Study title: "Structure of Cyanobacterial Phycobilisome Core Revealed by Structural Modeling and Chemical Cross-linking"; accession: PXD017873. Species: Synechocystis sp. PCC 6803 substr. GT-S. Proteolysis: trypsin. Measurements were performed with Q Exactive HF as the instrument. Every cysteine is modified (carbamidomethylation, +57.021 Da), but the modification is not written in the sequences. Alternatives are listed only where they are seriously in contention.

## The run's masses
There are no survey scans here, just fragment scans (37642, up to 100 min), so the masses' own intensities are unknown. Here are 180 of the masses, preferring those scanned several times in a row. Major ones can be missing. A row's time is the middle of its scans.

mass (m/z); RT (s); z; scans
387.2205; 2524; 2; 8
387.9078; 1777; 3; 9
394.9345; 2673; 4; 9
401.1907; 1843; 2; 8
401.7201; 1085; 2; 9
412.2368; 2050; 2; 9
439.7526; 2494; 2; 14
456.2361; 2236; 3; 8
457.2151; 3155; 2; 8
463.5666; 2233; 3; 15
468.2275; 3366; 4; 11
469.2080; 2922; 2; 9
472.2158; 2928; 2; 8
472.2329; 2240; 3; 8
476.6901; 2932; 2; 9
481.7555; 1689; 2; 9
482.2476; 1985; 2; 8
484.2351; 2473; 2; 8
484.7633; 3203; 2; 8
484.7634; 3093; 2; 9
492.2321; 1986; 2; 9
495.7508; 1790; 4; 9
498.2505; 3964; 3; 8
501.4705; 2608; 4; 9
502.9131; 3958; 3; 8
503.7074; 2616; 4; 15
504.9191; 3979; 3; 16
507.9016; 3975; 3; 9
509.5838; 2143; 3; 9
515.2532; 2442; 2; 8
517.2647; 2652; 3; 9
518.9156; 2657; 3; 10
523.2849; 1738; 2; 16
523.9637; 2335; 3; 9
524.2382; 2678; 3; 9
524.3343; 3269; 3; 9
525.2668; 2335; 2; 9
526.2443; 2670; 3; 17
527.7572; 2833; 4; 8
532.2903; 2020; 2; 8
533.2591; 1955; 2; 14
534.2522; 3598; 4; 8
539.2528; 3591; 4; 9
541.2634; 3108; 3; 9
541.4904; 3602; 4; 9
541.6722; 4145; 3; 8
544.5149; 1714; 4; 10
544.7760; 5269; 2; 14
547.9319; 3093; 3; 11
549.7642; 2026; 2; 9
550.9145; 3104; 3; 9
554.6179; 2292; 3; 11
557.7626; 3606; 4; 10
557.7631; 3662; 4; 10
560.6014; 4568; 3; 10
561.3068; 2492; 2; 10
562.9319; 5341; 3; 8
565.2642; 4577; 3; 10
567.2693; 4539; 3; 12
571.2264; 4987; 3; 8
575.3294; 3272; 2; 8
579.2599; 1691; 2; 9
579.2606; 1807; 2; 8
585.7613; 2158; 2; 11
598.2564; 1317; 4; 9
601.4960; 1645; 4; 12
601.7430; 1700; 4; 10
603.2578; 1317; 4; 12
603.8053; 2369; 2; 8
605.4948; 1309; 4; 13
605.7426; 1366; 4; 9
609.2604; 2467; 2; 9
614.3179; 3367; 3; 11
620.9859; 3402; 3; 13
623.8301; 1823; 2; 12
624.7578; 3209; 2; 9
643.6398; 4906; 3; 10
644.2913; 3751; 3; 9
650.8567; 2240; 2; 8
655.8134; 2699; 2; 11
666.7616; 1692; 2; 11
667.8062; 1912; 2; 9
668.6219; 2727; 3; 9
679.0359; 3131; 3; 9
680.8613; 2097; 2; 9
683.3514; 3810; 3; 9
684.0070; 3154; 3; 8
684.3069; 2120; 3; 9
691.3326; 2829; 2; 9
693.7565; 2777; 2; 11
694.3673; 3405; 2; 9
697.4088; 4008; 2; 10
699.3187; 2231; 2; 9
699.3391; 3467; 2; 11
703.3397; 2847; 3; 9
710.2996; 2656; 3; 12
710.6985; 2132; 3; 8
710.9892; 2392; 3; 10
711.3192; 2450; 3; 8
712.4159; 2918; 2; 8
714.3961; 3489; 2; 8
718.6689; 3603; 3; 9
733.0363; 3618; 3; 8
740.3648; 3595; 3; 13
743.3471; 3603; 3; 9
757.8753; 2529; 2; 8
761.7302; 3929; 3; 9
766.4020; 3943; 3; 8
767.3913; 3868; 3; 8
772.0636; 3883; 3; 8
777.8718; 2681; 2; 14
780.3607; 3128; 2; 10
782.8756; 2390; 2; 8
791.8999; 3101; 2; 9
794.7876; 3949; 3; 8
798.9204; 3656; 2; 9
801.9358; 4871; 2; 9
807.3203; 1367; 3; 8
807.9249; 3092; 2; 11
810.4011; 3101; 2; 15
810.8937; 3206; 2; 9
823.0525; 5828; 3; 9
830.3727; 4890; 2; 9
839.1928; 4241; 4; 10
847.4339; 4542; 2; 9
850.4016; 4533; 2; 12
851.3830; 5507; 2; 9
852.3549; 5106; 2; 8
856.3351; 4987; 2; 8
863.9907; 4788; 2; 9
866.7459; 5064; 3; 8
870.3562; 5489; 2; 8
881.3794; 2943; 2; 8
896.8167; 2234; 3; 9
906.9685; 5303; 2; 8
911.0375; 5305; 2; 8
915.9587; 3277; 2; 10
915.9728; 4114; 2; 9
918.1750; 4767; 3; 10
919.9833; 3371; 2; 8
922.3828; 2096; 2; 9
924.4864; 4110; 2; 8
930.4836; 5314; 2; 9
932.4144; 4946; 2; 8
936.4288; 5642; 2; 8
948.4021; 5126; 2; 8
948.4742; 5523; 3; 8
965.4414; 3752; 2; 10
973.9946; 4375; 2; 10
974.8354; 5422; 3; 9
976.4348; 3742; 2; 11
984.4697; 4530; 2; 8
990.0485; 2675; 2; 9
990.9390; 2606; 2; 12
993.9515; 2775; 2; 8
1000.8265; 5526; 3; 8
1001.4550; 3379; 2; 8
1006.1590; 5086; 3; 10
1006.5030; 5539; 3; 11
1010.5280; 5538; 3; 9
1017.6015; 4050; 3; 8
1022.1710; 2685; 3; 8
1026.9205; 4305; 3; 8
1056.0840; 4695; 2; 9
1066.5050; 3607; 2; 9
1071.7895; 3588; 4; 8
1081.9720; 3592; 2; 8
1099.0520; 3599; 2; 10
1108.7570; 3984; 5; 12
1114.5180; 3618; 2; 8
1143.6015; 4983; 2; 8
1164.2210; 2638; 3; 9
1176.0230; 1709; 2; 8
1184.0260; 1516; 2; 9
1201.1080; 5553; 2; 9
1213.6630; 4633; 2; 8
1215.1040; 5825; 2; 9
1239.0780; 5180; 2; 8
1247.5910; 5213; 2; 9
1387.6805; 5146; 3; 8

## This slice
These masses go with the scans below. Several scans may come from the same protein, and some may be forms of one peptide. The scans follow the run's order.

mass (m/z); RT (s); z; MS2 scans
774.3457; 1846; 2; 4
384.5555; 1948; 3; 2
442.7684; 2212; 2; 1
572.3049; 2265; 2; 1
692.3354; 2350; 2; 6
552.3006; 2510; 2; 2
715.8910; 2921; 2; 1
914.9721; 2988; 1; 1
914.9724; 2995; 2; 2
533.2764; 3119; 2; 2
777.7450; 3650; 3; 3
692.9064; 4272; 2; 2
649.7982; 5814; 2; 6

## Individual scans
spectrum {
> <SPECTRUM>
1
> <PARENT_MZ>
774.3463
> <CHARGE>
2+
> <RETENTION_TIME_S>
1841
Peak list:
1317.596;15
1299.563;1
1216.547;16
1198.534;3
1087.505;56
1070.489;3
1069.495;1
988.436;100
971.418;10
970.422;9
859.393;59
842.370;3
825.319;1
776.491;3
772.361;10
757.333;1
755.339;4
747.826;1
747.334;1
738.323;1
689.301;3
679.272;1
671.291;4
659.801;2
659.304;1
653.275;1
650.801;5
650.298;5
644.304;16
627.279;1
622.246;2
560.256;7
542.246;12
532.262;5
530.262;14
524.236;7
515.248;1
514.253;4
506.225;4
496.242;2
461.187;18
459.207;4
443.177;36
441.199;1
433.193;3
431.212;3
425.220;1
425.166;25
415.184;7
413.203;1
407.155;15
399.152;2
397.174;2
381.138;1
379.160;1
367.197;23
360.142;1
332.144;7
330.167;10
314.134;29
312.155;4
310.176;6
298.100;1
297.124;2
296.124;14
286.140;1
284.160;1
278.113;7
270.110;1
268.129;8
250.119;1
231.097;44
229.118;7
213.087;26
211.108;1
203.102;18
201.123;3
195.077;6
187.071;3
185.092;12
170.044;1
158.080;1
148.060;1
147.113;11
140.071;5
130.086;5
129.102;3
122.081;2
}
What each peak is:
y1-H2O+: 129.102
y1-NH3+: 130.086
y1+: 147.113
internal EV-CO: 201.123
a2+: 203.102
internal EV-H2O: 211.108
b2-H2O+: 213.087
internal EV: 229.118
b2+: 231.097
internal NY-CO: 250.119
internal NY: 278.113
y2+: 310.176
internal TEV-H2O: 312.155
b3-H2O+: 314.134
internal TEV: 330.167
b3+: 332.144
y3+: 367.197
internal TTEV: 431.212
a4+: 433.193
b4-H2O+: 443.177
internal TEVE: 459.207
b4+: 461.187
y4+: 530.262
a5+: 532.262
b5-H2O+: 542.246
b5+: 560.256
y5-NH3+: 627.279
y5+: 644.304
y11-H2O++: 650.298
y11-H2O++ 13C: 650.801
y11++: 659.304
y11++ 13C: 659.801
b6-H2O+: 671.291
b6+: 689.301
y6-NH3+: 755.339
y6+: 772.361
y7-NH3+: 842.370
y7+: 859.393
y8-H2O+: 970.422
y8-NH3+: 971.418
y8+: 988.436
y9-H2O+: 1069.495
y9+: 1087.505
y10-H2O+: 1198.534
y10+: 1216.547
y11+: 1317.596
Sequence: ETTEVESQNYGYK (confidence 99%)
From: Photosystem II protein D1 2 (psbA2, P16033)

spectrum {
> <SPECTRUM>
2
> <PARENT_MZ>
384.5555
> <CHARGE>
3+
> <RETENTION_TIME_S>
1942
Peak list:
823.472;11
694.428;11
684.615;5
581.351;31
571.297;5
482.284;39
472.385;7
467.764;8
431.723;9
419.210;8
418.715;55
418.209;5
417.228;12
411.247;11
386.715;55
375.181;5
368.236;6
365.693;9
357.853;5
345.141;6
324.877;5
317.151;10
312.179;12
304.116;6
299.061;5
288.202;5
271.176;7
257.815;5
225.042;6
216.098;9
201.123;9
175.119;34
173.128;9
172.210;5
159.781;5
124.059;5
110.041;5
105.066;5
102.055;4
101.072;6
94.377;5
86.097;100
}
What each peak is:
immonium L/I: 86.097
immonium Q: 101.072
immonium E: 102.055
a2+: 173.128
y1+: 175.119
b2+: 201.123
internal SQ: 216.098
y2+: 312.179
internal SQE: 345.141
y3+: 411.247
y8-NH3++: 467.764
y4+: 482.284
y5+: 581.351
y6+: 694.428
y7+: 823.472
Sequence: LSQEIVAVHR (confidence 99%)
From: High-affinity branched-chain amino acid transport ATP-binding protein (livG, Q55614)

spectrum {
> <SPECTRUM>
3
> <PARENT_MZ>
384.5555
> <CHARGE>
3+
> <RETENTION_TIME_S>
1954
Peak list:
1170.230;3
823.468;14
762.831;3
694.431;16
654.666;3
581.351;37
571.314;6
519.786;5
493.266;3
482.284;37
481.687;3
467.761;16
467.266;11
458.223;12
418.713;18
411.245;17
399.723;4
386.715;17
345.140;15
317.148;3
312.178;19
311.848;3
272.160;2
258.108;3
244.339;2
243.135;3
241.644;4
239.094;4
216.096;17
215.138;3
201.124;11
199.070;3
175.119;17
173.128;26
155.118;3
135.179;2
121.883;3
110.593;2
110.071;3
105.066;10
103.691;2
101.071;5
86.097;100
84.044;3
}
Same precursor as scan 2 and at about the same time. Shared peaks include scan 2's b2+, y1+, y2+, y3+, y4+, y5+, y6+ and y7+.
What each peak is:
immonium E-H2O: 84.044
immonium L/I: 86.097
immonium Q: 101.071
immonium H: 110.071
a2+: 173.128
y1+: 175.119
b2+: 201.124
internal EI-CO: 215.138
internal SQ: 216.096
y4++: 241.644
internal EI: 243.135
internal QE: 258.108
y2+: 312.178
internal SQE: 345.140
y3+: 411.245
b4+: 458.223
y8-H2O++: 467.266
y8-NH3++: 467.761
y4+: 482.284
y9++: 519.786
b5+: 571.314
y5+: 581.351
y6+: 694.431
y7+: 823.468
Sequence: LSQEIVAVHR (confidence 99%)
From: High-affinity branched-chain amino acid transport ATP-binding protein (livG, Q55614)

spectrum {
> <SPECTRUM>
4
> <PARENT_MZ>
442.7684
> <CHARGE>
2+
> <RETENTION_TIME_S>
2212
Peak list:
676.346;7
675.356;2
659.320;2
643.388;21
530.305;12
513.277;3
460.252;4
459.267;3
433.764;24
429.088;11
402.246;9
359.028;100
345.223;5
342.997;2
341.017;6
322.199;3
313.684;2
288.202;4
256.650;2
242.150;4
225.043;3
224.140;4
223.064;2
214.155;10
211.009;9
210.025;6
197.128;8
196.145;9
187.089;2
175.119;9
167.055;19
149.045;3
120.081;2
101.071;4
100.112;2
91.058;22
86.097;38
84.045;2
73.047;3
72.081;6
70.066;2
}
What each peak is:
immonium Q-NH3: 84.045
immonium L/I: 86.097
a1+: 101.071
y1+: 175.119
a2+: 214.155
b2-H2O+: 224.140
b2+: 242.150
y6-NH3++: 313.684
y6++: 322.199
y3+: 402.246
precursor-H2O++: 433.764
y4+: 459.267
y5-NH3+: 513.277
y5+: 530.305
y6+: 643.388
Sequence: QLIAGLNR (confidence 50%); or QLIQQVR (confidence 35%)
From: Sll1532 protein (sll1532, P74351), if the peptide is right

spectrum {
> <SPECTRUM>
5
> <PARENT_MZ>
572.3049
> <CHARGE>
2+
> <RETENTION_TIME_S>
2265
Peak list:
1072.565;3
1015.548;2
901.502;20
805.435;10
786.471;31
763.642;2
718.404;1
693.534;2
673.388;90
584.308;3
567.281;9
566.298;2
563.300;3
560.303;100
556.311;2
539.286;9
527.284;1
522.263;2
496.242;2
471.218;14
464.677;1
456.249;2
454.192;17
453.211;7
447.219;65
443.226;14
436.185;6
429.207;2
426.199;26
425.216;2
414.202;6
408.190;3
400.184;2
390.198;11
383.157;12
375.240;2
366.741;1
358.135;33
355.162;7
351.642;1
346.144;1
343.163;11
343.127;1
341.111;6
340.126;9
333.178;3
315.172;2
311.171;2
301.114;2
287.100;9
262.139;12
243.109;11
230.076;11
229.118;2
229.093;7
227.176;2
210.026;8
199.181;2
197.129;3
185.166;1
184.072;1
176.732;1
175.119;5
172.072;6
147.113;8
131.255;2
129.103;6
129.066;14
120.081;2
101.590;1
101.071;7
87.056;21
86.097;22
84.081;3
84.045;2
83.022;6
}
What each peak is:
immonium K-NH3: 84.081
immonium L/I: 86.097
immonium N: 87.056
a2+: 101.071
b2+: 129.066
y1-H2O+: 129.103
y1+: 147.113
internal GN: 172.072
internal LI-CO: 199.181
internal LI: 227.176
internal DL: 229.118
internal ND: 230.076
b3+: 243.109
y2+: 262.139
internal GND: 287.100
internal GGAD: 301.114
y3-H2O+: 315.172
y3+: 333.178
b4-H2O+: 340.126
b4-NH3+: 341.111
internal NDL: 343.163
b4+: 358.135
y4+: 390.198
internal GNDL: 400.184
y5-H2O+: 429.207
a5+: 443.226
y5+: 447.219
b5-H2O+: 453.211
b5-NH3+: 454.192
b5+: 471.218
a6+: 556.311
y6+: 560.303
precursor-H2O++: 563.300
b6-H2O+: 566.298
b6-NH3+: 567.281
b6+: 584.308
y7+: 673.388
y8+: 786.471
y9+: 901.502
y10+: 1015.548
y11+: 1072.565
Sequence: AGNDLIIGGADK (confidence 99%)
From: Iron-regulated protein (frpC, P73019)

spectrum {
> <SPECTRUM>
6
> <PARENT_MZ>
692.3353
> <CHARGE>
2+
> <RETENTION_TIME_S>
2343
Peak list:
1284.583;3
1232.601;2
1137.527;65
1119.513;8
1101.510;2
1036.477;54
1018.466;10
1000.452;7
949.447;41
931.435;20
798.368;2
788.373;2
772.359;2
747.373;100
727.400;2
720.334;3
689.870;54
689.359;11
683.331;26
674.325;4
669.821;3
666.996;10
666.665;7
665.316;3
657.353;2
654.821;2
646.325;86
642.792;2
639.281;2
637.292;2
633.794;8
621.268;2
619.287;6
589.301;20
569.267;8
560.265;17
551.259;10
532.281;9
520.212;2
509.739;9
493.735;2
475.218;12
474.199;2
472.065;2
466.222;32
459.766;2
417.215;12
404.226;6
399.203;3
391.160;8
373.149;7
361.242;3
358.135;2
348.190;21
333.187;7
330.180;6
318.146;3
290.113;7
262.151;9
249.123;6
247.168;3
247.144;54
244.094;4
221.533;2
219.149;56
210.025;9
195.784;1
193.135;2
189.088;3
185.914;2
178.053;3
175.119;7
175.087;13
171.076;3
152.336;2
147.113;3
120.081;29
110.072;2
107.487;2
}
What each peak is: none
Sequence: no confident match

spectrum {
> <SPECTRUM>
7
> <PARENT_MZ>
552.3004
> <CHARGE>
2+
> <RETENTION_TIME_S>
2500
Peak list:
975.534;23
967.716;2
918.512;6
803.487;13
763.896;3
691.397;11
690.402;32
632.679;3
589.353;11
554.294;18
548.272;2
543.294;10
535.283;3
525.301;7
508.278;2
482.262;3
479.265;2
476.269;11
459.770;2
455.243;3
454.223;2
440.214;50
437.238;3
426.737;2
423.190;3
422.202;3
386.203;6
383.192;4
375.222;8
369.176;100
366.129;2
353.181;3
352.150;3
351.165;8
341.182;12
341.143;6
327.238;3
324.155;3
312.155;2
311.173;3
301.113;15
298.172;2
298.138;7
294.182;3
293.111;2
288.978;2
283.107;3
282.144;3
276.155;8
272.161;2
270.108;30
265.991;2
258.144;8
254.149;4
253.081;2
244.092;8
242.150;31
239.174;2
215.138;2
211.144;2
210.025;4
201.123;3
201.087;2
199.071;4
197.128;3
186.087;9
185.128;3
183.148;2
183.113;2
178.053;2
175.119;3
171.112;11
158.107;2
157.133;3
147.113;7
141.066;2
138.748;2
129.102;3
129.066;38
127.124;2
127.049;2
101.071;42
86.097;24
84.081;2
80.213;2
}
What each peak is:
immonium K-NH3: 84.081
immonium L/I: 86.097
a2+: 101.071
b2+: 129.066
y1-H2O+: 129.102
y1+: 147.113
b3+: 186.087
internal AGD: 244.092
y2-H2O+: 258.144
y2+: 276.155
b4-H2O+: 283.107
b4+: 301.113
y3+: 375.222
y4+: 476.269
y9-H2O++: 479.265
precursor-H2O++: 543.294
y5+: 589.353
y6+: 690.402
y7+: 803.487
y8+: 918.512
y9+: 975.534
Sequence: GAGDLTLTVEK (confidence 99%)
From: Iron-regulated protein (frpC, P73019)

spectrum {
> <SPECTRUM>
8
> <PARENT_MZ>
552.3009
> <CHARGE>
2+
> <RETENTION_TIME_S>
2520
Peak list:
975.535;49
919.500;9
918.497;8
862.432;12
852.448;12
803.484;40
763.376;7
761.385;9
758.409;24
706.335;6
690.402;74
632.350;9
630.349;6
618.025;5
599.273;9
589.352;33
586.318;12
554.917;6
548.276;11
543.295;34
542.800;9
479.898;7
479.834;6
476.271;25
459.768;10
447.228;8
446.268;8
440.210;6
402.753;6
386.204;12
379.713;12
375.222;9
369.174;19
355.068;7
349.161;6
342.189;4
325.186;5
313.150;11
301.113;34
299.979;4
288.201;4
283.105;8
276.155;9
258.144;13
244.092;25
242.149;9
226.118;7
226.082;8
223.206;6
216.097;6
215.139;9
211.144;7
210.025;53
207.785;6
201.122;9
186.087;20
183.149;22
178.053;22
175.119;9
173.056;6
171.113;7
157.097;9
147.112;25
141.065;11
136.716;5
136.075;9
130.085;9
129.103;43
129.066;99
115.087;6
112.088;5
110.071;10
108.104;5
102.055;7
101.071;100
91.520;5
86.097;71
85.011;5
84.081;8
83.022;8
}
The same precursor as scan 7 and at about the same time. The peaks in common include scan 7's y1+, y2+, y3+, y4+, y5+, y6+, y7+ and y9+.
What each peak is:
immonium K-NH3: 84.081
immonium L/I: 86.097
a2+: 101.071
immonium E: 102.055
b2+: 129.066
y1-H2O+: 129.103
y1-NH3+: 130.085
y1+: 147.112
internal GD: 173.056
b3+: 186.087
internal TV: 201.122
internal LT: 215.139
internal AGD: 244.092
y2-H2O+: 258.144
y2+: 276.155
b4-H2O+: 283.105
b4+: 301.113
y3+: 375.222
y4+: 476.271
precursor-H2O++: 543.295
y5+: 589.352
y6+: 690.402
y7+: 803.484
y9+: 975.535
Sequence: GAGDLTLTVEK (confidence 99%)
From: Iron-regulated protein (frpC, P73019)

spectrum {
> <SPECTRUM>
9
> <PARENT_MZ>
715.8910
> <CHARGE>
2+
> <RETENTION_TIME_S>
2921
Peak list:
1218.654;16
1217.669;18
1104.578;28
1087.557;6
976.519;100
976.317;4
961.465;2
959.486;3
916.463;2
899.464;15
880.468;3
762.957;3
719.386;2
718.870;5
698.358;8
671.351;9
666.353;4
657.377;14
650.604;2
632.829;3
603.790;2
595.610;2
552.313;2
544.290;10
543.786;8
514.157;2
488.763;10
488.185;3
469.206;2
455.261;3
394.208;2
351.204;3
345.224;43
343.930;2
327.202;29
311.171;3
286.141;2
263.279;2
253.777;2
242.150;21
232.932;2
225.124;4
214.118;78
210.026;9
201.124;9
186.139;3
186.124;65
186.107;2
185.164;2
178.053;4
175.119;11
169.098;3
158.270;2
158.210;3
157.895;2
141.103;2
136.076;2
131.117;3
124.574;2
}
What each peak is:
immonium Y: 136.076
y1+: 175.119
a2+: 186.124
b2+: 214.118
internal IQ: 242.150
internal PNV: 311.171
b3+: 327.202
b4+: 455.261
y8++: 488.763
y9-H2O++: 543.786
y9-H2O++ 13C: 544.290
b5+: 552.313
b6+: 666.353
y8-NH3+: 959.486
y8+: 976.519
y9-NH3+: 1087.557
y9+: 1104.578
y10+: 1217.669
Sequence: NVIQPNVNLTYR (confidence 99%)
From: Sll1515 protein (sll1515, P72975)

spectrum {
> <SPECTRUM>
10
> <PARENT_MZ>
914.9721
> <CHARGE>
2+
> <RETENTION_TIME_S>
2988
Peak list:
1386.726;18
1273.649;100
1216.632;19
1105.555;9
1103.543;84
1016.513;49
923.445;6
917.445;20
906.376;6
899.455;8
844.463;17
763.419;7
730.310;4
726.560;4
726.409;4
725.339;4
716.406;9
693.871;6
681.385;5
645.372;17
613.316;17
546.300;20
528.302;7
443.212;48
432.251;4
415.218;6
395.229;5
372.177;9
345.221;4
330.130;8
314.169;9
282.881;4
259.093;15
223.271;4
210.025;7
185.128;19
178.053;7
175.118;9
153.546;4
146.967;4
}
What each peak is:
y1+: 175.118
b2+: 185.128
internal EE: 259.093
b3+: 314.169
internal AEE: 330.130
y3+: 345.221
internal EEI: 372.177
a4+: 415.218
y4+: 432.251
b4+: 443.212
y5+: 546.300
b6+: 613.316
y6+: 645.372
y14++: 693.871
y7+: 716.406
b7+: 726.409
y8+: 844.463
y10+: 1016.513
y11+: 1103.543
y12+: 1216.632
y13+: 1273.649
y14+: 1386.726
Sequence: LAEEIGLSGDQAVNSAVR (confidence 99%)
From: Sll1515 protein (sll1515, P72975)

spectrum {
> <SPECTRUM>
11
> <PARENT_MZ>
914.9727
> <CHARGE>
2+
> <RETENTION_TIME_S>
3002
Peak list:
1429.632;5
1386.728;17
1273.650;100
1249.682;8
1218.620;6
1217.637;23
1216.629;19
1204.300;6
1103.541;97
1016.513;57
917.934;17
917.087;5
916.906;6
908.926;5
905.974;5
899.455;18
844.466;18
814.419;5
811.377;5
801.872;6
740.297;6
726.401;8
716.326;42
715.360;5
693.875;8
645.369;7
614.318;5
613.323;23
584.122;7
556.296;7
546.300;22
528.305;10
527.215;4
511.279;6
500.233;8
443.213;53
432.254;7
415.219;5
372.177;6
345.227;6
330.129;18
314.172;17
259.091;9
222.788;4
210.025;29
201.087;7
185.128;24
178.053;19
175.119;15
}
Same precursor as scan 10 and at about the same time. The peaks in common include scan 10's y6+, y8+, y10+, y11+, y12+, y13+, y14+ and y14++.
What each peak is:
y1+: 175.119
b2+: 185.128
internal AE: 201.087
internal EE: 259.091
b3+: 314.172
internal AEE: 330.129
y3+: 345.227
internal EEI: 372.177
a4+: 415.219
y4+: 432.254
b4+: 443.213
a5+: 528.305
y5+: 546.300
b5+: 556.296
b6+: 613.323
y6+: 645.369
y14++: 693.875
b7+: 726.401
y8+: 844.466
precursor-H2O++: 905.974
y10+: 1016.513
y11+: 1103.541
y12+: 1216.629
y12+ 13C: 1217.637
y13+: 1273.650
y14+: 1386.728
Sequence: LAEEIGLSGDQAVNSAVR (confidence 99%)
From: Sll1515 protein (sll1515, P72975)

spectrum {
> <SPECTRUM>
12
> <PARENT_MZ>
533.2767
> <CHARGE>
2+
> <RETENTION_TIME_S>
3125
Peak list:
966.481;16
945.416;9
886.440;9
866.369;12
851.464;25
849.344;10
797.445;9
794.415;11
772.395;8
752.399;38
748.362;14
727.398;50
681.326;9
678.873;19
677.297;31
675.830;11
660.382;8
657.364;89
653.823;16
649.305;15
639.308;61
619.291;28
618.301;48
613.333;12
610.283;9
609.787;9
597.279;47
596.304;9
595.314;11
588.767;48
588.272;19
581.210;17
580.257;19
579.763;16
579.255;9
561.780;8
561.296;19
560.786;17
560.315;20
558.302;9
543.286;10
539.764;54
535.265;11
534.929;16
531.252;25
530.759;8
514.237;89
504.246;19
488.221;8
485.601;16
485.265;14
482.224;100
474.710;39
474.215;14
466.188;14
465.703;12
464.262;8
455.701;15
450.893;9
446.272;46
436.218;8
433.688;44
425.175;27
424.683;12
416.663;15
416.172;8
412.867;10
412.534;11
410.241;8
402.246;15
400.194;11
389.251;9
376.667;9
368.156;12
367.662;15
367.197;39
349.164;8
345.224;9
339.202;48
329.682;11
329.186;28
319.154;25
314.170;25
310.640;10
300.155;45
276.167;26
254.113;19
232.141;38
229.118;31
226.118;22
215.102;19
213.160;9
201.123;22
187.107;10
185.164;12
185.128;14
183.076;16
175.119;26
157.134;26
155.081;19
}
What each peak is:
y1+: 175.119
a2+: 187.107
b2+: 215.102
y2+: 276.167
b3+: 314.170
y5+: 639.308
y6+: 752.399
b7-H2O+: 772.395
y7+: 851.464
y8+: 966.481
Sequence: VDVITDFTR (confidence 70%)
From: Iron-regulated protein (frpC, P73019), if the peptide is right

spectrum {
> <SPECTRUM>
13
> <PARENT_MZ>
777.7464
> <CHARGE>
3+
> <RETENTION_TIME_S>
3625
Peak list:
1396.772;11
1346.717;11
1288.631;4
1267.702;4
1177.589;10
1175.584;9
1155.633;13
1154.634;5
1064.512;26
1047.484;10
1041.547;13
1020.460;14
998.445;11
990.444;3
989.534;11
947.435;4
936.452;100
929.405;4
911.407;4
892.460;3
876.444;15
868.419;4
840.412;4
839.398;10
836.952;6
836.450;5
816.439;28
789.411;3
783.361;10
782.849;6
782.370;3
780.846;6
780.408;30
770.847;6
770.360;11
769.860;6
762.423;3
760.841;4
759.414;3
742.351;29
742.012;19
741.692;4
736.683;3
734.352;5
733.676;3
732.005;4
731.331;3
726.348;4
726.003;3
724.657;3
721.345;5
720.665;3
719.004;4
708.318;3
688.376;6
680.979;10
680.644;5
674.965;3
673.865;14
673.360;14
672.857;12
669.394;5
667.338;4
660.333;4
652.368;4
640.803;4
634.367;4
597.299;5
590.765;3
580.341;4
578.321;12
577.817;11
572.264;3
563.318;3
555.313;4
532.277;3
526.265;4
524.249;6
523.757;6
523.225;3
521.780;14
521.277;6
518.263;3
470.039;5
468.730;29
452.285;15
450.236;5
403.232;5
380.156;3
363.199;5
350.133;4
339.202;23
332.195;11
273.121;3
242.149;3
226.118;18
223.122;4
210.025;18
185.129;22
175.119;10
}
What each peak is: none
Sequence: no peptide assigned

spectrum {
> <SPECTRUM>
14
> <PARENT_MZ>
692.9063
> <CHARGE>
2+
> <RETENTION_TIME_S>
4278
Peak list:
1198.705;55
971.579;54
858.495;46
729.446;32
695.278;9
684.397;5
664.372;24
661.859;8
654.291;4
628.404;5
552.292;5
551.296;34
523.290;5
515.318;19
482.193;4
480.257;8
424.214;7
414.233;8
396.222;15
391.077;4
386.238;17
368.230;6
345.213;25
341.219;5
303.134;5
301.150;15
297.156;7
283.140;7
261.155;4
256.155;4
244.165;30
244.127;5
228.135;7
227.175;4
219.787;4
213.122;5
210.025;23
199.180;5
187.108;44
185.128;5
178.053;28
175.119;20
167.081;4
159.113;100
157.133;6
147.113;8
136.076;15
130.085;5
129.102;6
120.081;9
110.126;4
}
What each peak is:
y1-H2O+: 129.102
y1-NH3+: 130.085
y1+: 147.113
a2+: 159.113
b2+: 187.108
internal LL-CO: 199.180
internal LL: 227.175
internal GGL: 228.135
b3+: 244.127
y2+: 244.165
b4-H2O+: 283.140
b4+: 301.150
internal GGLL: 341.219
y3+: 345.213
a5+: 386.238
b5-H2O+: 396.222
b5+: 414.233
y5+: 515.318
y6+: 628.404
precursor-NH3++: 684.397
y7+: 729.446
y8+: 858.495
y9+: 971.579
y12+: 1198.705
Sequence: SVGGLLETIGLTPK (confidence 99%)
From: High-affinity branched-chain amino acid transport ATP-binding protein (livG, Q55614)

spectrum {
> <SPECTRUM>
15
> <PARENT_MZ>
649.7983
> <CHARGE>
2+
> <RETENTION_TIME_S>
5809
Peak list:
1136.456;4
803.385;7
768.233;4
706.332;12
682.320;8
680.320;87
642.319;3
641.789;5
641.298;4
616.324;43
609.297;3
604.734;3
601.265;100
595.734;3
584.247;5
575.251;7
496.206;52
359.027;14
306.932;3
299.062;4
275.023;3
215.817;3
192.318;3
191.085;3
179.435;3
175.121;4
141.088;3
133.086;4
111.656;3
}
What each peak is: none
Sequence: no confident match

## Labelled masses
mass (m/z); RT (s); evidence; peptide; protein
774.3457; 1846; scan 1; ETTEVESQNYGYK; psbA2
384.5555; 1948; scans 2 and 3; LSQEIVAVHR; livG
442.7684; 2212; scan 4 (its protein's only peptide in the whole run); QLIAGLNR (uncertain); Sll1532 protein (P74351), if the peptide is right (rests on one peptide)
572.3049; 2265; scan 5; AGNDLIIGGADK; frpC
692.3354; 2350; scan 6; unlabelled; -
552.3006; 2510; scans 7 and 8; GAGDLTLTVEK; frpC
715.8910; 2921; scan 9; NVIQPNVNLTYR; Sll1515 protein (P72975)
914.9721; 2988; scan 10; LAEEIGLSGDQAVNSAVR; Sll1515 protein (P72975)
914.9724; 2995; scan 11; LAEEIGLSGDQAVNSAVR; Sll1515 protein (P72975)
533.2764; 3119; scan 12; VDVITDFTR (uncertain); frpC, if the peptide is right
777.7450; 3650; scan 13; unlabelled; -
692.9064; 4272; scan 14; SVGGLLETIGLTPK; livG
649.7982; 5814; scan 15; unlabelled; -

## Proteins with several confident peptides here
- Scans 2, 3 and 14: 2 peptides of High-affinity branched-chain amino acid transport ATP-binding protein (livG, Q55614). These scans cover residues 126-139 and 331-340 of its 373 residues.
- Scans 5, 7 and 8: 2 peptides of Iron-regulated protein (frpC, P73019). These scans cover residues 312-322 and 439-450 of its 591 residues. Scan 12 may belong here too.
- Scans 9, 10 and 11: 2 peptides of Sll1515 protein (sll1515, P72975). These scans cover residues 42-53 and 111-128 of its 149 residues.